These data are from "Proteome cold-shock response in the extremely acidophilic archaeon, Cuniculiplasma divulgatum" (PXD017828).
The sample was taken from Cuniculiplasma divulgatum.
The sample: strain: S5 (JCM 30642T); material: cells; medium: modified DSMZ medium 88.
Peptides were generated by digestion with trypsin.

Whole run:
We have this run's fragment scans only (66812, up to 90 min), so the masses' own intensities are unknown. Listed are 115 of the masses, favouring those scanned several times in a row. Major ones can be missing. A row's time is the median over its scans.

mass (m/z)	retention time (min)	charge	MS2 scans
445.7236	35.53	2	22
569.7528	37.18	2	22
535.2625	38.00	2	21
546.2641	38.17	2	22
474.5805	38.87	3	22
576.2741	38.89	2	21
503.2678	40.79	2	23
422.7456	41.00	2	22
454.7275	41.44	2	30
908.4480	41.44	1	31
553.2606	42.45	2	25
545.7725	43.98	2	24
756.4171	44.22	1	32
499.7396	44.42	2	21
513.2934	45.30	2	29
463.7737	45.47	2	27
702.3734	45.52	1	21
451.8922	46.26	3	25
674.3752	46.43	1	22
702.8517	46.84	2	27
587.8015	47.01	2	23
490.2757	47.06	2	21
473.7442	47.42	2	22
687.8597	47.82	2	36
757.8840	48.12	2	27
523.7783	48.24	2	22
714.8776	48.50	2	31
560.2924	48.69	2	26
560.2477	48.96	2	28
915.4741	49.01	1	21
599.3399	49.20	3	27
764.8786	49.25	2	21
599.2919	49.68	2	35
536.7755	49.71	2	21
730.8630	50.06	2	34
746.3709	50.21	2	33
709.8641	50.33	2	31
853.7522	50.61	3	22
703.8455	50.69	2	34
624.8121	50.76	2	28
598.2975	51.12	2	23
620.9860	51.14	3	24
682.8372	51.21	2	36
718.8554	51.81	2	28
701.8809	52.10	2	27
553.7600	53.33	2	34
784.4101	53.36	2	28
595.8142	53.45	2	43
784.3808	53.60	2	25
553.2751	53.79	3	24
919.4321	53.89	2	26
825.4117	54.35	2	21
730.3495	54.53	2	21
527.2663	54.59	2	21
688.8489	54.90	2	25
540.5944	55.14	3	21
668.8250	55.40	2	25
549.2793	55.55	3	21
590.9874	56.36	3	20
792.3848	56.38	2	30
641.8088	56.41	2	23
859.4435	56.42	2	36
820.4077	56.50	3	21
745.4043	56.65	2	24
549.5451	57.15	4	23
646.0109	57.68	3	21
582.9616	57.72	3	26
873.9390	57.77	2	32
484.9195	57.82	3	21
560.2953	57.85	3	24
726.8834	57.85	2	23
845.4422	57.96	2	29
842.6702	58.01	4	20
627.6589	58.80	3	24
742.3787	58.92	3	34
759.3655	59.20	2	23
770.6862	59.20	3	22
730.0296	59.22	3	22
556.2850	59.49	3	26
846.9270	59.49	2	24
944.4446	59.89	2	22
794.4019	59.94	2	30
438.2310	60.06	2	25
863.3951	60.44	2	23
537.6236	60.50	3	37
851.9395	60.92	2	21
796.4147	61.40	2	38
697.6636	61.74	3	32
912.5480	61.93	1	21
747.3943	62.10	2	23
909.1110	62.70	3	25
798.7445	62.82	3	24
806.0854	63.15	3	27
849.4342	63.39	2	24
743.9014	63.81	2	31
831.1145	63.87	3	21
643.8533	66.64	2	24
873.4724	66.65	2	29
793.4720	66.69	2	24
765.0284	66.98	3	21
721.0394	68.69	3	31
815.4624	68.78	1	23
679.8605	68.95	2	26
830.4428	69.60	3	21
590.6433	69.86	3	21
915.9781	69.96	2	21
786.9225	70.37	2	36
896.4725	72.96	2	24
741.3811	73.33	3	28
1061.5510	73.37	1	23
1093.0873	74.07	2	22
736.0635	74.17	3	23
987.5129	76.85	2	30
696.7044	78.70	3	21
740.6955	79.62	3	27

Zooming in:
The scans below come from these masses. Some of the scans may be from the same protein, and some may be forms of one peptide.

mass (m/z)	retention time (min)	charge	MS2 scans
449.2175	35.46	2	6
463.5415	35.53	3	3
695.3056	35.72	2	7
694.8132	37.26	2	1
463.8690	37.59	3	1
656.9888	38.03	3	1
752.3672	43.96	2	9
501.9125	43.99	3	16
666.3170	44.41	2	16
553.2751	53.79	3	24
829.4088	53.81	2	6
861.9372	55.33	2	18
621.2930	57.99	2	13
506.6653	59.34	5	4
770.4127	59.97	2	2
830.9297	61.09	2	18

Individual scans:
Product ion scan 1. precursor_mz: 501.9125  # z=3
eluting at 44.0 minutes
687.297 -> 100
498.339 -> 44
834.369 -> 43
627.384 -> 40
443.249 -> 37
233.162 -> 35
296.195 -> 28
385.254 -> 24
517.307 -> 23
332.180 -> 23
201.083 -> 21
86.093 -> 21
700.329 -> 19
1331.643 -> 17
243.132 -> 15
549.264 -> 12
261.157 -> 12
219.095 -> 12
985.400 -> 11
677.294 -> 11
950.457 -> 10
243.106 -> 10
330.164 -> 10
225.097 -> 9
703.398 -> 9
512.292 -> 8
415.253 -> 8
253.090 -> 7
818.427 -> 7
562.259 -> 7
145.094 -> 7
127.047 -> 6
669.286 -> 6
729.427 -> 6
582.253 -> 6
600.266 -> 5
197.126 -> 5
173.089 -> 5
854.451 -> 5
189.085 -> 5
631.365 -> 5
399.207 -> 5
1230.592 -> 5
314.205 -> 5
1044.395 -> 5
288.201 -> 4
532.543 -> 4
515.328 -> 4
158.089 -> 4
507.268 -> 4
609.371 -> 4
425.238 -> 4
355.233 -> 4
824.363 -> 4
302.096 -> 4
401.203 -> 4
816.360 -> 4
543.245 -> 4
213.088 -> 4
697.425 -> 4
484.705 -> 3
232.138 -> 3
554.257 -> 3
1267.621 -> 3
Annotation:
399.21 → y(3)
512.29 → y(4)
854.45 → y(7)
1230.59 → y(11)
1331.64 → y(12)
Proposed sequence: TATSASMENVISHR (0.90)
From: Enolase (eno, A0A1N5V9K4)

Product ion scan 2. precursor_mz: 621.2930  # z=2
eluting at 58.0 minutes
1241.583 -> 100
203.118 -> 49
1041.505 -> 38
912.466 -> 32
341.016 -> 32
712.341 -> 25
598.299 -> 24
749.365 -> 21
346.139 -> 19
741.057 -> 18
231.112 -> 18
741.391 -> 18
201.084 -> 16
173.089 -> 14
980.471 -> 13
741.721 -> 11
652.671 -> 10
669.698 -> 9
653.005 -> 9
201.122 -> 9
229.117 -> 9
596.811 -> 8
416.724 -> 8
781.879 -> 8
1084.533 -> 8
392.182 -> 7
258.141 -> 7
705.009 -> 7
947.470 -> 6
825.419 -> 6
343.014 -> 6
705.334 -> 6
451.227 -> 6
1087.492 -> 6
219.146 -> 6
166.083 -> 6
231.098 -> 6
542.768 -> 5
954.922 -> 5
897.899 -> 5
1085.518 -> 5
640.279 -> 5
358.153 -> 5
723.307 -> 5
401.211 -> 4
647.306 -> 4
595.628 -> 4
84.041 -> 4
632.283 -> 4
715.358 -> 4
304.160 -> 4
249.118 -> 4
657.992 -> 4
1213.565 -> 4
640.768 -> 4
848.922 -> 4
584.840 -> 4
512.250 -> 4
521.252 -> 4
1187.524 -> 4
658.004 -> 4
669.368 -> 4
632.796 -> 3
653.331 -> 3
Annotation:
304.16 → y(2)
451.23 → y(3)
598.30 → y(4)
712.34 → y(5)
825.42 → y(6)
912.47 → y(7)
1041.51 → y(8)
521.25 → y(8)++
201.08 → b(2)
512.25 → y(8)-H2O++
173.09 → a(2)
1241.58 → precursor
Proposed sequence: AEESLNFFER (0.99)
From: Enolase (eno, A0A1N5V9K4)

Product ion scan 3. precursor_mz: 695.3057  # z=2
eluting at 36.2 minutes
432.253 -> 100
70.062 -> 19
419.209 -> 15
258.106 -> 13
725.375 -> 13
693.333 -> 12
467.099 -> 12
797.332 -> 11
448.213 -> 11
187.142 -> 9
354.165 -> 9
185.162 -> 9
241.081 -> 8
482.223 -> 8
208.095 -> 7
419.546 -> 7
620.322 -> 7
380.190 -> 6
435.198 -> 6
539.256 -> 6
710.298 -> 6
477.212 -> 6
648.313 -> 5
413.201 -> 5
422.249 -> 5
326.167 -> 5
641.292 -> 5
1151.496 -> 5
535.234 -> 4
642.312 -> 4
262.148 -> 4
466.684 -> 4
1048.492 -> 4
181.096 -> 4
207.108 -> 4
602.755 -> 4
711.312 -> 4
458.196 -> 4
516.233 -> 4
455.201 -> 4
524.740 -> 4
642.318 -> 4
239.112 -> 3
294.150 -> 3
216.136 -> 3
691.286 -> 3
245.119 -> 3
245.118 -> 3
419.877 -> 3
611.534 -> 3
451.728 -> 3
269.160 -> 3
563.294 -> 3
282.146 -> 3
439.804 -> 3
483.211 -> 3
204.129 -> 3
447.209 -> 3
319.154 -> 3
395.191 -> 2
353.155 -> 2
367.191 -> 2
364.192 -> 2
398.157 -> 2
Annotation: none
Proposed sequence: no reliable match

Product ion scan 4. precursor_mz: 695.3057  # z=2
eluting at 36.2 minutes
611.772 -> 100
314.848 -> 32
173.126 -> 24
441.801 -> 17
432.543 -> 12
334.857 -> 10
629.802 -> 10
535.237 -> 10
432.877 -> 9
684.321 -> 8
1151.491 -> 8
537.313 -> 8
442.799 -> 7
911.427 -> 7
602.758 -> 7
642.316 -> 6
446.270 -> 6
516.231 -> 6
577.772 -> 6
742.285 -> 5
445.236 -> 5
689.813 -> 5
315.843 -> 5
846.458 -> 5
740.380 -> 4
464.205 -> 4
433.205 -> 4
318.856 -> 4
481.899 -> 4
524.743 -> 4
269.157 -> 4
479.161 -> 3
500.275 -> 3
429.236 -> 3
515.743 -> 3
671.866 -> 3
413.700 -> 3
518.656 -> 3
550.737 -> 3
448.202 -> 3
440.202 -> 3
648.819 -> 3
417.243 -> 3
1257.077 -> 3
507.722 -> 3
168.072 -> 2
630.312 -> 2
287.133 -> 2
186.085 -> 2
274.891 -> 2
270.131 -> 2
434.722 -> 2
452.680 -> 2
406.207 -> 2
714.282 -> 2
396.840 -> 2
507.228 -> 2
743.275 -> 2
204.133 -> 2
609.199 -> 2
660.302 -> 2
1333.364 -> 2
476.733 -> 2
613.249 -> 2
Annotation: none
Proposed sequence: unassigned

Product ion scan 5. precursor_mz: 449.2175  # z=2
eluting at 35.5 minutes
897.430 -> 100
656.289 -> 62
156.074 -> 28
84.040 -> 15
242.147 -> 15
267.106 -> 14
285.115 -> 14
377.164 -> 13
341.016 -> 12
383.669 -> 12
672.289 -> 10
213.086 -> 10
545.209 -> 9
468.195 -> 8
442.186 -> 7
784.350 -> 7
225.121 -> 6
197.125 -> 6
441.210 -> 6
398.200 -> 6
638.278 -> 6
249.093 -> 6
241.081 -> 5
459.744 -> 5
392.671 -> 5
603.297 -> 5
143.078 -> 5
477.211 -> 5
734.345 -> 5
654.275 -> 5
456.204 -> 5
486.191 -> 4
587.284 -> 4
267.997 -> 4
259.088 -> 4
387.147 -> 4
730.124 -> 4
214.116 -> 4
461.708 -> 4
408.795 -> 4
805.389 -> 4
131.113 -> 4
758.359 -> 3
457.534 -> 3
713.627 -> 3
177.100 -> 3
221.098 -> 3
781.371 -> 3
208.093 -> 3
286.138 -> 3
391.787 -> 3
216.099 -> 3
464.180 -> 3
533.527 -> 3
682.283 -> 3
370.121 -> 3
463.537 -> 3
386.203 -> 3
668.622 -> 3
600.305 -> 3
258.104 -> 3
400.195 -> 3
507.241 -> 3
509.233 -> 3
Annotation:
156.07 → y(1)
285.12 → y(2)
398.20 → y(3)
656.29 → y(5)
784.35 → y(6)
392.67 → y(6)++
242.15 → b(2)
267.11 → y(2)-H2O
509.23 → y(4)-H2O
638.28 → y(5)-H2O
383.67 → y(6)-H2O++
225.12 → b(2)-NH3
387.15 → int(QEE)
Proposed sequence: LQEEIEH (0.99)
From: Enolase (eno, A0A1N5V9K4)

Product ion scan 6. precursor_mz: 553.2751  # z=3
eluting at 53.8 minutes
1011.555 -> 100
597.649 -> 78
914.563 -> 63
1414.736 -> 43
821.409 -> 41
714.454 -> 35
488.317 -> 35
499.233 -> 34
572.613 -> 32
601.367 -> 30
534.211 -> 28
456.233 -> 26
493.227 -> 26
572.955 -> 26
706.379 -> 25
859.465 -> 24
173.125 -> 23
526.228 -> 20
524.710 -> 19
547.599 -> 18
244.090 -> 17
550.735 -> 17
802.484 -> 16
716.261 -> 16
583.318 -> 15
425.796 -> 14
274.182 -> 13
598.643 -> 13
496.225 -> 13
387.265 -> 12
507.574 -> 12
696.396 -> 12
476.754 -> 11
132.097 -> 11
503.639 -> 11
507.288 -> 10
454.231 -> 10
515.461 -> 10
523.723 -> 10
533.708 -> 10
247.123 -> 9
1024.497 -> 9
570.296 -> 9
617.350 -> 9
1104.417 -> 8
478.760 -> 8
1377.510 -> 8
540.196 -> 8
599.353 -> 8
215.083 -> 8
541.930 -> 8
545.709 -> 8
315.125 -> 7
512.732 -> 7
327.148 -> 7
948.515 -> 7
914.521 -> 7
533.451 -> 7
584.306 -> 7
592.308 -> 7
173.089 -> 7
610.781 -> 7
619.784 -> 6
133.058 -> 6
Annotation:
583.32 → y(5)
696.40 → y(6)
859.47 → y(7)
1414.74 → y(12)
244.09 → b(2)
540.20 → b(5)-H2O
547.60 → precursor-NH3+++
Proposed sequence: DQGEQIQYIIDAHK (0.90)
From: Enolase (eno, A0A1N5V9K4)

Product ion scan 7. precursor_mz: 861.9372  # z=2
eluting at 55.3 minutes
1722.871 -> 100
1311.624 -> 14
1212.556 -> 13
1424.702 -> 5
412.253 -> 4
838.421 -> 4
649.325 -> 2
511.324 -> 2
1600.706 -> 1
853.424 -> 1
Annotation:
649.33 → y(6)
1212.56 → y(11)
1311.62 → y(12)
1424.70 → y(13)
412.25 → b(4)
511.32 → b(5)
853.42 → precursor-NH3++
1722.87 → precursor
Proposed sequence: NALIVGDDLYTTNASR (0.90)
From: Enolase (eno, A0A1N5V9K4)

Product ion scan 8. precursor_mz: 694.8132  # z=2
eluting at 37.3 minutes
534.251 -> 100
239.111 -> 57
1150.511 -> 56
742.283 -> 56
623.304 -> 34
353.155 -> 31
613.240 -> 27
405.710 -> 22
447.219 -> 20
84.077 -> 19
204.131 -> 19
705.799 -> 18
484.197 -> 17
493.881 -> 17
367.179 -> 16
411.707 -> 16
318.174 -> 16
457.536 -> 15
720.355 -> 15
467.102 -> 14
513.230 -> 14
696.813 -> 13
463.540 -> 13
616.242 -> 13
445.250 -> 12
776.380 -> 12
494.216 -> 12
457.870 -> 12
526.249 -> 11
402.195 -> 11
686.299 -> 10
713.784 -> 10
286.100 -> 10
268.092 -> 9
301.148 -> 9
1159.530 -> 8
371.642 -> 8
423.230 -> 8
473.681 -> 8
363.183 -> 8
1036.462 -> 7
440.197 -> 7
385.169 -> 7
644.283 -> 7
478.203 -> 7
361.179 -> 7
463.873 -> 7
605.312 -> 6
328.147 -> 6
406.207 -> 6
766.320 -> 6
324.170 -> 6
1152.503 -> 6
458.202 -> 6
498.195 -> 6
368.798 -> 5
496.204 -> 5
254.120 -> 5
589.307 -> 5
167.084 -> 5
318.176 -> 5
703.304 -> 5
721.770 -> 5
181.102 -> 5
Annotation:
204.13 → y(2)
318.18 → y(3)
447.22 → y(4)
534.25 → y(5)
324.17 → y(6)++
776.38 → y(7)
1036.46 → y(9)
1150.51 → y(10)
644.28 → y(11)++
239.11 → b(2)
353.16 → b(3)
484.20 → b(4)
613.24 → b(5)
742.28 → b(6)
371.64 → b(6)++
301.15 → y(3)-NH3
686.30 → precursor-NH3++
Proposed sequence: THNMEELSENGK (0.99)
From: DUF302 domain-containing protein (CPM_1598, A0A1N5W1Q0)

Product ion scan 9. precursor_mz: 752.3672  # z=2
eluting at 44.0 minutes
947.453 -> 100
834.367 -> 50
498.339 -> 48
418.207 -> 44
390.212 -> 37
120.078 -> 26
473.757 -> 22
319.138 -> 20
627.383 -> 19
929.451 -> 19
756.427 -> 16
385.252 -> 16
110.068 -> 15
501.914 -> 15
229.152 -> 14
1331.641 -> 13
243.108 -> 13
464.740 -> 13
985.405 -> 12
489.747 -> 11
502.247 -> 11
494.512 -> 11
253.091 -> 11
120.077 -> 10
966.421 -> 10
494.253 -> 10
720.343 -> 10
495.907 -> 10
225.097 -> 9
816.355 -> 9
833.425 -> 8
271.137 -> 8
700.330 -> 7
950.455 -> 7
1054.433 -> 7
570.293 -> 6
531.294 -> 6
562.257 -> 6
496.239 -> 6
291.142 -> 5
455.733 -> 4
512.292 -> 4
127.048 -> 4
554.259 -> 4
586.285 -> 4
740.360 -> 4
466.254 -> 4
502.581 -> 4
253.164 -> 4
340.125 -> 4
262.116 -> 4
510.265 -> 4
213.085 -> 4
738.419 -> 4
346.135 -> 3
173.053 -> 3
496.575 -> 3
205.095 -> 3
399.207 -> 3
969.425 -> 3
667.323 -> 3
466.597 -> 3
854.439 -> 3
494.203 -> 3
Same neutral mass as scan 1, in a different charge state and at about the same time. The peaks in common include that scan's y(3), y(4), y(7) and y(12).
Annotation:
399.21 → y(3)
512.29 → y(4)
854.44 → y(7)
1331.64 → y(12)
Proposed sequence: TATSASMENVISHR (0.90)
From: Enolase (eno, A0A1N5V9K4)

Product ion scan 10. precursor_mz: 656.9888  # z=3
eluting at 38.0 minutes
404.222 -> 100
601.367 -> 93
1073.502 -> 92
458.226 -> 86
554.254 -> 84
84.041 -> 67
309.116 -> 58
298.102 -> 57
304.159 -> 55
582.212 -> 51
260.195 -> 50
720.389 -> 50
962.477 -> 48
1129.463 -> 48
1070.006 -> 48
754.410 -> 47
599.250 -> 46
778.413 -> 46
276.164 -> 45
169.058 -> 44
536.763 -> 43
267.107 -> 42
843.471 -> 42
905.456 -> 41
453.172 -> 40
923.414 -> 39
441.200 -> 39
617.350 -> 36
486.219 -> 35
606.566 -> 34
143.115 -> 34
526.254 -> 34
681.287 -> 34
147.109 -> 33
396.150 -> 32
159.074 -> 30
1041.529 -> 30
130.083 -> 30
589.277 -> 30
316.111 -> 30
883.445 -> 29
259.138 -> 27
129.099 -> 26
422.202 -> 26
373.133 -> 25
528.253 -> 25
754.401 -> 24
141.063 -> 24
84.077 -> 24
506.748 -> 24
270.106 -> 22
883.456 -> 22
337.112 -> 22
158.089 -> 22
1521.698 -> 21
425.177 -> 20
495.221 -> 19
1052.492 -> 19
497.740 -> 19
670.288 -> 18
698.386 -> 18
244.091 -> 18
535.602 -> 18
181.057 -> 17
Annotation:
260.20 → y(2)
159.07 → b(2)
905.46 → b(9)
1052.49 → b(10)
Proposed sequence: ASGM(ox)DLKSVFPESNTELK (0.60)
From: 4-hydroxy-tetrahydrodipicolinate reductase (CPM_1922, A0A1R4A9S3), if the peptide is right

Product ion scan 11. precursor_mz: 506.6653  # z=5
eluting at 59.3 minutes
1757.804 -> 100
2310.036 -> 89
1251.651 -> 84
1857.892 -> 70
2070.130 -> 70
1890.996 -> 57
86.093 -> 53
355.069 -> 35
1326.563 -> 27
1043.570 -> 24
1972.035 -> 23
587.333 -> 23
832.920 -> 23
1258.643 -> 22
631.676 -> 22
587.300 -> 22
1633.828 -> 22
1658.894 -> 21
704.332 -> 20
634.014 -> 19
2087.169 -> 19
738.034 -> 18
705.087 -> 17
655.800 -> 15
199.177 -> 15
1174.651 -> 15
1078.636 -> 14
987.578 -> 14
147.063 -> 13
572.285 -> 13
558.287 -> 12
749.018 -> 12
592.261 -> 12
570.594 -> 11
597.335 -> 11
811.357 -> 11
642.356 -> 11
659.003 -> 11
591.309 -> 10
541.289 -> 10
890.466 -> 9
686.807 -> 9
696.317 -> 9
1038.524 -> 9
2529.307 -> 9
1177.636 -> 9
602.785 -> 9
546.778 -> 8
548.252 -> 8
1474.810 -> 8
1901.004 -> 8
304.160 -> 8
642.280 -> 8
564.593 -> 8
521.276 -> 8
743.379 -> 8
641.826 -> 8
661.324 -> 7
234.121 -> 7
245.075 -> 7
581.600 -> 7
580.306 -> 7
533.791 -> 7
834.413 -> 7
Annotation: none
Proposed sequence: unidentified

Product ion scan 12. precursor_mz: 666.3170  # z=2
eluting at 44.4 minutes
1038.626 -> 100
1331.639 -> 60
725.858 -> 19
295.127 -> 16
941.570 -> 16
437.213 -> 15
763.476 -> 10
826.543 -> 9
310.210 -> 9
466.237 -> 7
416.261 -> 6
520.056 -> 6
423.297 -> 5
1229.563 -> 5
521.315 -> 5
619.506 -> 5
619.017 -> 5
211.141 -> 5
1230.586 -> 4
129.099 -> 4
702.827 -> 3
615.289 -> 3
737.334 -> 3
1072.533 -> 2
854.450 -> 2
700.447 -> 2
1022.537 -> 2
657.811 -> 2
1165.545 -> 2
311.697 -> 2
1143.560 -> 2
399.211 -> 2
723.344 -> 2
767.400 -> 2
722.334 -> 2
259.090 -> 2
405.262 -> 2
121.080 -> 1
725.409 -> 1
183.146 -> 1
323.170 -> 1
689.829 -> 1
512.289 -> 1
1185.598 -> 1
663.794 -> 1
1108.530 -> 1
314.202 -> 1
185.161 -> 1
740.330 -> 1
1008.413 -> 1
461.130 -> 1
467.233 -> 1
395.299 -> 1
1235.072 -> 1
Against scan 1, the neutral mass is about 172.10 Da lighter. Shared peaks include that scan's y(3), y(4), y(7) and y(11).
Annotation:
399.21 → y(3)
512.29 → y(4)
725.41 → y(6)
854.45 → y(7)
1072.53 → y(9)
1143.56 → y(10)
1230.59 → y(11)
657.81 → precursor-NH3++
1331.64 → precursor
Proposed sequence: TSASMENVISHR (0.80)
From: Enolase (eno, A0A1N5V9K4), if the peptide is right

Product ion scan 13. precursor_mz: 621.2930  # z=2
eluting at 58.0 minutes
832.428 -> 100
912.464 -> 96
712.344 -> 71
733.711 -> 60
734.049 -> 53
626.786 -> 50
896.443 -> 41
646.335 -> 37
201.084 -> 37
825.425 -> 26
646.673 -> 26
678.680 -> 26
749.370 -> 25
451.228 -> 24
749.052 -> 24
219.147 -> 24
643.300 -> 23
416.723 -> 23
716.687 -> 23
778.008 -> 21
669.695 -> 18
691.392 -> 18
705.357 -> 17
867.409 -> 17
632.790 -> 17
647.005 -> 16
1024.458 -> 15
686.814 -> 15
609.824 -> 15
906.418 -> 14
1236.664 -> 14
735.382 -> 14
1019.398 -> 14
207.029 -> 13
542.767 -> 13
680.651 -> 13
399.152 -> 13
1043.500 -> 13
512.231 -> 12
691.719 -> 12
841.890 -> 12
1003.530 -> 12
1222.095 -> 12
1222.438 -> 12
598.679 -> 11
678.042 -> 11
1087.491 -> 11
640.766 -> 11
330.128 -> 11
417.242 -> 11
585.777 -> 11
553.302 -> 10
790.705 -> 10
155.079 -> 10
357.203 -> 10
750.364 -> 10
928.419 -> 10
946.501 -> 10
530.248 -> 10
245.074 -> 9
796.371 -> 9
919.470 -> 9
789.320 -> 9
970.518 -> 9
Same precursor as scan 2 and at about the same time. Shared peaks include that scan's b(2), y(3), y(5), y(6) and y(7).
Annotation:
451.23 → y(3)
712.34 → y(5)
825.43 → y(6)
912.46 → y(7)
585.78 → y(9)++
201.08 → b(2)
330.13 → b(3)
530.25 → b(5)
1024.46 → y(8)-NH3
399.15 → b(4)-H2O
512.23 → b(5)-H2O
Proposed sequence: AEESLNFFER (0.99)
From: Enolase (eno, A0A1N5V9K4)

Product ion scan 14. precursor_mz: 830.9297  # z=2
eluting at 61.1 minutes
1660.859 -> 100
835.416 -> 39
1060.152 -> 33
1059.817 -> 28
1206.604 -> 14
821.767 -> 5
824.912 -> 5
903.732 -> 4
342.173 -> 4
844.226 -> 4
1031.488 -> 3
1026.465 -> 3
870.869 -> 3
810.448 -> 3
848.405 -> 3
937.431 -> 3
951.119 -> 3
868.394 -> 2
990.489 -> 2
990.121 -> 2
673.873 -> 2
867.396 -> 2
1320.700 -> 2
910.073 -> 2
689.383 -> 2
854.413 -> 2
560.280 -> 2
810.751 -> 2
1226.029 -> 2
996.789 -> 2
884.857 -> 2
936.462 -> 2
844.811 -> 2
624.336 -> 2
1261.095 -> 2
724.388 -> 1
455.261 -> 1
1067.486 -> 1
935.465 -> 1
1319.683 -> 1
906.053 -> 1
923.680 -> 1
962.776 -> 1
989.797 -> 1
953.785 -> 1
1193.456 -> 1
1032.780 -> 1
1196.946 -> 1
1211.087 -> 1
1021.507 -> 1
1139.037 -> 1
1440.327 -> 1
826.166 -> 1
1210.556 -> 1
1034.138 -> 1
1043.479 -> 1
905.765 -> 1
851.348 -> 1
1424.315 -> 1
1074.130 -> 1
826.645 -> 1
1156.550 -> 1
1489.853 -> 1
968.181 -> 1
Annotation:
935.47 → y(8)
1206.60 → y(11)
1319.68 → y(12)
724.39 → y(13)++
342.17 → b(3)
455.26 → b(4)
1031.49 → y(9)-NH3
810.45 → b(8)-NH3
1660.86 → precursor
936.46 → y(8) iso1
Proposed sequence: VNQIGTLTDTWDAVK (0.90)
From: Enolase (eno, A0A1N5V9K4)

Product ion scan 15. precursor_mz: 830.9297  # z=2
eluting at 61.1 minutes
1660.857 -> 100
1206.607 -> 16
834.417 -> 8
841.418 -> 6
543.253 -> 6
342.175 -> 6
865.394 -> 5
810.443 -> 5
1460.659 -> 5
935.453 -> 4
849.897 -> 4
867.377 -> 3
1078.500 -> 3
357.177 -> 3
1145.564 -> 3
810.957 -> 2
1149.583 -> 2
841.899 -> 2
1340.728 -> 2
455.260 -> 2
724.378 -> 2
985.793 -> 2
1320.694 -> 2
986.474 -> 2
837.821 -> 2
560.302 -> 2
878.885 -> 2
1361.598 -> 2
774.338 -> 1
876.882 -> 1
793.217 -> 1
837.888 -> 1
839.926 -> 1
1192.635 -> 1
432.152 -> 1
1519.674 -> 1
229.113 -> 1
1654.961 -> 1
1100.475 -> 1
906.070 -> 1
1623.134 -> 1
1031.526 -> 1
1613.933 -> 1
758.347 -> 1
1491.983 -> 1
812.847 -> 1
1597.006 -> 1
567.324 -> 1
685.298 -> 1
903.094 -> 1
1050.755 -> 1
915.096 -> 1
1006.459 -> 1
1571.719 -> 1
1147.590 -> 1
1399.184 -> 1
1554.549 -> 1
Same precursor as scan 14 and at about the same time. Shared peaks include that scan's b(3), b(4), y(8), y(11) and y(13)++.
Annotation:
935.45 → y(8)
1149.58 → y(10)
1206.61 → y(11)
724.38 → y(13)++
342.18 → b(3)
455.26 → b(4)
810.44 → b(8)-NH3
1660.86 → precursor
Proposed sequence: VNQIGTLTDTWDAVK (0.90)
From: Enolase (eno, A0A1N5V9K4)

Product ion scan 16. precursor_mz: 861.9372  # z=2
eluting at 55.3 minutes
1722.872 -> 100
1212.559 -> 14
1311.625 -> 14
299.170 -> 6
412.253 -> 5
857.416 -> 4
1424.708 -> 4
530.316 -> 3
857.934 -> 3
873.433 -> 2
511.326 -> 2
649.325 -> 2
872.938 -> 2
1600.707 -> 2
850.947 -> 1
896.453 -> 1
Same precursor as scan 7 and at about the same time. Shared peaks include scan 7's b(4), b(5), y(6), y(11), y(12) and y(13).
Annotation:
649.33 → y(6)
1212.56 → y(11)
1311.63 → y(12)
1424.71 → y(13)
299.17 → b(3)
412.25 → b(4)
511.33 → b(5)
1722.87 → precursor
Proposed sequence: NALIVGDDLYTTNASR (0.90)
From: Enolase (eno, A0A1N5V9K4)

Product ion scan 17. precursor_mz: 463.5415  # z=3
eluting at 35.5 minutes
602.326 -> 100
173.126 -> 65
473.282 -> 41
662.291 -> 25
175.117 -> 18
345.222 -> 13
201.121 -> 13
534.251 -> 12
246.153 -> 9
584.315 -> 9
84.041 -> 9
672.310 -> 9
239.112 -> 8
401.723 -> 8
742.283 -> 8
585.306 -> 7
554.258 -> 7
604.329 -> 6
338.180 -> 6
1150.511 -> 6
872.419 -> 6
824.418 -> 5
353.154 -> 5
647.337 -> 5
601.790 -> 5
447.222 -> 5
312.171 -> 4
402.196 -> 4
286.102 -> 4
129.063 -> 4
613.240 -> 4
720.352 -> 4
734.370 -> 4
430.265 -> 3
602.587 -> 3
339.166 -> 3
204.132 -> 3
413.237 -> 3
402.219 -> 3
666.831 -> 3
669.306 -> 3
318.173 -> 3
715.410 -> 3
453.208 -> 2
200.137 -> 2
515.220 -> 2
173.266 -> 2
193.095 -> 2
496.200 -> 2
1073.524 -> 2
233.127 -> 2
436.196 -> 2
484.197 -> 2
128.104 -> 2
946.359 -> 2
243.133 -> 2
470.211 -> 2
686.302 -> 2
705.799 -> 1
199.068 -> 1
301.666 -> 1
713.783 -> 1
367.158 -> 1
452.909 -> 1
Same neutral mass as scan 8, at another charge, but 2 min earlier. Shared peaks include that scan's b(4), b(5), b(6), y(2), y(3), y(4), y(5) and y(10).
Annotation:
204.13 → y(2)
318.17 → y(3)
447.22 → y(4)
534.25 → y(5)
647.34 → y(6)
453.21 → y(8)++
1150.51 → y(10)
239.11 → b(2)
353.15 → b(3)
484.20 → b(4)
613.24 → b(5)
742.28 → b(6)
Proposed sequence: THNMEELSENGK (0.90)
From: DUF302 domain-containing protein (CPM_1598, A0A1N5W1Q0)

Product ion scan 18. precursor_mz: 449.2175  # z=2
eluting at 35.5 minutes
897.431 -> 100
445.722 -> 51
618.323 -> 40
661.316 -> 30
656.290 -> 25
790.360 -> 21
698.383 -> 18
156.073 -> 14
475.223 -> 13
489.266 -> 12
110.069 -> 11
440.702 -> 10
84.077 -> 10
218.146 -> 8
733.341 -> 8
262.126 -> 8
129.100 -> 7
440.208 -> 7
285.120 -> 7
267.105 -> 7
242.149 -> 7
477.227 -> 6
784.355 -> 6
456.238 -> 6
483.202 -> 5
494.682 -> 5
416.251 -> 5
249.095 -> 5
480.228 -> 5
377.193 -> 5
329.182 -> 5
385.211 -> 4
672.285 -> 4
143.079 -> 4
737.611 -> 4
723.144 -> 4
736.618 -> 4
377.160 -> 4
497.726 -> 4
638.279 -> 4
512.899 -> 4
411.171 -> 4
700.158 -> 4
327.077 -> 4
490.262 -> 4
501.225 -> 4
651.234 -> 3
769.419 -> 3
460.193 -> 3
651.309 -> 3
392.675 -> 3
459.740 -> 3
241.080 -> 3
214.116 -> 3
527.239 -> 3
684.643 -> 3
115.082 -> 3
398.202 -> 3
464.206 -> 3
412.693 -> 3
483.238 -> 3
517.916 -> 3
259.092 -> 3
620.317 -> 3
The same precursor as scan 5 and at about the same time. The peaks in common include scan 5's b(2), y(2), y(3), y(5), y(6) and y(6)++.
Annotation:
285.12 → y(2)
398.20 → y(3)
527.24 → y(4)
656.29 → y(5)
784.36 → y(6)
392.68 → y(6)++
242.15 → b(2)
267.11 → y(2)-H2O
638.28 → y(5)-H2O
483.20 → b(4)-NH3
440.21 → precursor-H2O++
440.70 → precursor-NH3++
897.43 → precursor
110.07 → imm. H
Proposed sequence: LQEEIEH (0.99)
From: Enolase (eno, A0A1N5V9K4)

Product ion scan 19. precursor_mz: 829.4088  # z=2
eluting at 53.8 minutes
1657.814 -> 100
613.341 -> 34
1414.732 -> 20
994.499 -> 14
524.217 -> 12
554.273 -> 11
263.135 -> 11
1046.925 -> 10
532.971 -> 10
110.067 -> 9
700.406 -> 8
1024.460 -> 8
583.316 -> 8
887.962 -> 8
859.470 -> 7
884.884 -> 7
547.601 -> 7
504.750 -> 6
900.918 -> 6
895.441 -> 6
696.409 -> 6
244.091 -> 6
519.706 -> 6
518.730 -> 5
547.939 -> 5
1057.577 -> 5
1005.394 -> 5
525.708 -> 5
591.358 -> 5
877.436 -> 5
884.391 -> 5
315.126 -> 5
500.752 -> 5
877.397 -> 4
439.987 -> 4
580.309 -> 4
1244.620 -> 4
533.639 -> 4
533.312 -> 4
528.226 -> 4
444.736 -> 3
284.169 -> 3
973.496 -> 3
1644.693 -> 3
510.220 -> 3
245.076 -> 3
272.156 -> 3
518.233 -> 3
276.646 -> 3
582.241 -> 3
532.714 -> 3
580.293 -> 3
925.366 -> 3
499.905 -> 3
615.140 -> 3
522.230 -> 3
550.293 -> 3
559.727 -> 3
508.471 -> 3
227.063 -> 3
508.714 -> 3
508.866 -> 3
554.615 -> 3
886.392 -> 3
Same neutral mass as scan 6, at another charge and at about the same time. Shared peaks include that scan's b(2), y(5), y(6), y(7) and y(12).
Annotation:
284.17 → y(2)
583.32 → y(5)
696.41 → y(6)
859.47 → y(7)
1414.73 → y(12)
244.09 → b(2)
227.06 → b(2)-NH3
1657.81 → precursor
Proposed sequence: DQGEQIQYIIDAHK (0.90)
From: Enolase (eno, A0A1N5V9K4)

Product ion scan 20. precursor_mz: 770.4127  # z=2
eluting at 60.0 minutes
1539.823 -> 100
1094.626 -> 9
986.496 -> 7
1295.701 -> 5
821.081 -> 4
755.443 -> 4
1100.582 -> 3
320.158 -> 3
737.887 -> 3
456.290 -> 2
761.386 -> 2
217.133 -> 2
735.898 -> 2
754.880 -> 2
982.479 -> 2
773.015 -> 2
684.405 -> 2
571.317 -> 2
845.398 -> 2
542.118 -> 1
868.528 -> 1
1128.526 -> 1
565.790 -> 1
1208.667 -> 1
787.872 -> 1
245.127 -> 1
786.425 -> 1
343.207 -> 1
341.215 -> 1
Annotation:
343.21 → y(3)
456.29 → y(4)
571.32 → y(5)
684.41 → y(6)
755.44 → y(7)
868.53 → y(8)
1094.63 → y(10)
1208.67 → y(11)
1295.70 → y(12)
245.13 → b(2)
217.13 → a(2)
1539.82 → precursor
Proposed sequence: IMSNPELAIDLPAR (0.99)
From: DUF302 domain-containing protein (CPM_1598, A0A1N5W1Q0)

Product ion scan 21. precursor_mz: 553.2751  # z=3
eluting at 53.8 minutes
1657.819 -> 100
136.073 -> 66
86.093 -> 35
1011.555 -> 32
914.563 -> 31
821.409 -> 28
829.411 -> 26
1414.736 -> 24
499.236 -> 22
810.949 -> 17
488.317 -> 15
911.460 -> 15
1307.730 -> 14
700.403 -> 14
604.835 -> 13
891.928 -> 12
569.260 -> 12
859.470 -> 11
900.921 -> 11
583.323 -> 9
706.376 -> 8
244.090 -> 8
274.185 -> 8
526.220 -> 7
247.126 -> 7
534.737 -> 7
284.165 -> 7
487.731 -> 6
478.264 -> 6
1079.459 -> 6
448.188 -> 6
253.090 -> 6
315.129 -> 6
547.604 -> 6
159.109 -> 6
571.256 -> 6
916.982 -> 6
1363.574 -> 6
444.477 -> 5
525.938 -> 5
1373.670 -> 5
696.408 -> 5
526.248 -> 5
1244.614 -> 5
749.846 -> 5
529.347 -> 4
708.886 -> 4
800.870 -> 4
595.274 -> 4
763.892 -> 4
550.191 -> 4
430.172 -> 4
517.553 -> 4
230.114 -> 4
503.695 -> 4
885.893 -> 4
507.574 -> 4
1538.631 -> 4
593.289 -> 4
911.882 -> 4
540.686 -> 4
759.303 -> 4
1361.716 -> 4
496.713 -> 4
Same precursor as scan 6 and at about the same time. Recurring here: that scan's y(5), y(6), y(7) and y(12).
Annotation:
583.32 → y(5)
696.41 → y(6)
859.47 → y(7)
1414.74 → y(12)
547.60 → precursor-NH3+++
829.41 → precursor++
1657.82 → precursor
Proposed sequence: DQGEQIQYIIDAHK (0.90)
From: Enolase (eno, A0A1N5V9K4)

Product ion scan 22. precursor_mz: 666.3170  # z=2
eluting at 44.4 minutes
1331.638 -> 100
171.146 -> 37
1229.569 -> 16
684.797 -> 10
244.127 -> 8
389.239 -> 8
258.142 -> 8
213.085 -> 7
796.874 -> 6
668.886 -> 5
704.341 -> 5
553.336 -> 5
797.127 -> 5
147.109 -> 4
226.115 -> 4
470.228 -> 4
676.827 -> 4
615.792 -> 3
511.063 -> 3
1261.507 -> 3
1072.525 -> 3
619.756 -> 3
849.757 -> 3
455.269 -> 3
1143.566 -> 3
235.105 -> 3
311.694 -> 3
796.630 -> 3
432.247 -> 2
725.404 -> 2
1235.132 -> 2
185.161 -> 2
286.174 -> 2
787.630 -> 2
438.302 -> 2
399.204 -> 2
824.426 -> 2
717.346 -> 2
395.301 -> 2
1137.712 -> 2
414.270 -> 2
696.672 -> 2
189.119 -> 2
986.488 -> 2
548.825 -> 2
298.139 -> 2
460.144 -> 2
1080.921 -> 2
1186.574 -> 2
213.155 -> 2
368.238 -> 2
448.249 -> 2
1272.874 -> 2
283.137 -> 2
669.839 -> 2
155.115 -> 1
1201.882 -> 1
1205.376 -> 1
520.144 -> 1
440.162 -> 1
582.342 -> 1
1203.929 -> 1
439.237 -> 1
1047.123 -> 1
Annotation:
399.20 → y(3)
725.40 → y(6)
1072.53 → y(9)
1143.57 → y(10)
615.79 → y(11)++
1331.64 → precursor
Proposed sequence: TSASMENVISHR (0.45)
From: Enolase (eno, A0A1N5V9K4), if the peptide is right

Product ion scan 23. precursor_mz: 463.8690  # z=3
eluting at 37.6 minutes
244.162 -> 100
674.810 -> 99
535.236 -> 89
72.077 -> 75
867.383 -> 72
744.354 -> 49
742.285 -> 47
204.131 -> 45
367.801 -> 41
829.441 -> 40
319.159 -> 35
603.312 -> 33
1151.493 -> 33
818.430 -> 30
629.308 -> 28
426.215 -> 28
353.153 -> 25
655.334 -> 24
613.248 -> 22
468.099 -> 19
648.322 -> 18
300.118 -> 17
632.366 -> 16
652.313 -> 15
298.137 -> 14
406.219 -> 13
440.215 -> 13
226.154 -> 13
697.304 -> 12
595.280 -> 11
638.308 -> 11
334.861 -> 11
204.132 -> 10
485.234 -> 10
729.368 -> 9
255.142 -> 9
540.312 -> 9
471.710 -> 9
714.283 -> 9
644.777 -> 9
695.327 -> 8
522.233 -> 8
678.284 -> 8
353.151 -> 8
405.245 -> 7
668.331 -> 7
Against scan 8, the neutral mass is about 0.97 Da heavier. The peaks in common include scan 8's b(3), b(5), b(6) and y(2). Moved by the same mass, divided by the ion's charge: scan 8's y(5) to 535.24, y(10) to 1151.49, y(11)++ to 644.78.
Annotation:
204.13 → y(2)
319.16 → y(3)
535.24 → y(5)
648.32 → y(6)
1151.49 → y(10)
644.78 → y(11)++
353.15 → b(3)
613.25 → b(5)
742.29 → b(6)
471.71 → b(8)++
Proposed sequence: THNMEELSEN(deam)GK (0.95)
From: DUF302 domain-containing protein (CPM_1598, A0A1N5W1Q0)

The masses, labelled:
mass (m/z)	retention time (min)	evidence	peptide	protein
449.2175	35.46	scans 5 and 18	LQEEIEH	eno
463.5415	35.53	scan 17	THNMEELSENGK	DUF302 domain-containing protein (A0A1N5W1Q0)
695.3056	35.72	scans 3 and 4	unlabelled	-
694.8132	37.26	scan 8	THNMEELSENGK	DUF302 domain-containing protein (A0A1N5W1Q0)
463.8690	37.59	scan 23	THNMEELSEN(deam)GK	DUF302 domain-containing protein (A0A1N5W1Q0)
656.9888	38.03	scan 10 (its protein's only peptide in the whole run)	ASGM(ox)DLKSVFPESNTELK (uncertain)	4-hydroxy-tetrahydrodipicolinate reductase (A0A1R4A9S3), if the peptide is right (rests on one peptide)
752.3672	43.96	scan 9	TATSASMENVISHR	eno
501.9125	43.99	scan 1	TATSASMENVISHR	eno
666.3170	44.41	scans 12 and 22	TSASMENVISHR (uncertain)	eno, if the peptide is right
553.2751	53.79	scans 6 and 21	DQGEQIQYIIDAHK	eno
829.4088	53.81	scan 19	DQGEQIQYIIDAHK	eno
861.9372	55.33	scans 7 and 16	NALIVGDDLYTTNASR	eno
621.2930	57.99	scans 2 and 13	AEESLNFFER	eno
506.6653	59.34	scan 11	unlabelled	-
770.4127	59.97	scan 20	IMSNPELAIDLPAR	DUF302 domain-containing protein (A0A1N5W1Q0)
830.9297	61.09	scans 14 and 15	VNQIGTLTDTWDAVK	eno

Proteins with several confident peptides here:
- Scans 1, 2, 5, 6, 7, 9, 13, 14, 15, 16, 18, 19 and 21: 6 peptides of Enolase (eno, A0A1N5V9K4). These scans cover residues 59-68, 257-270, 299-314, 331-359 and 399-405 of its 405 residues. Scans 12 and 22 may belong here too.
- Scans 8, 17, 20 and 23: 2 peptides of DUF302 domain-containing protein (CPM_1598, A0A1N5W1Q0). These scans cover residues 69-82 and 104-115 of its 134 residues.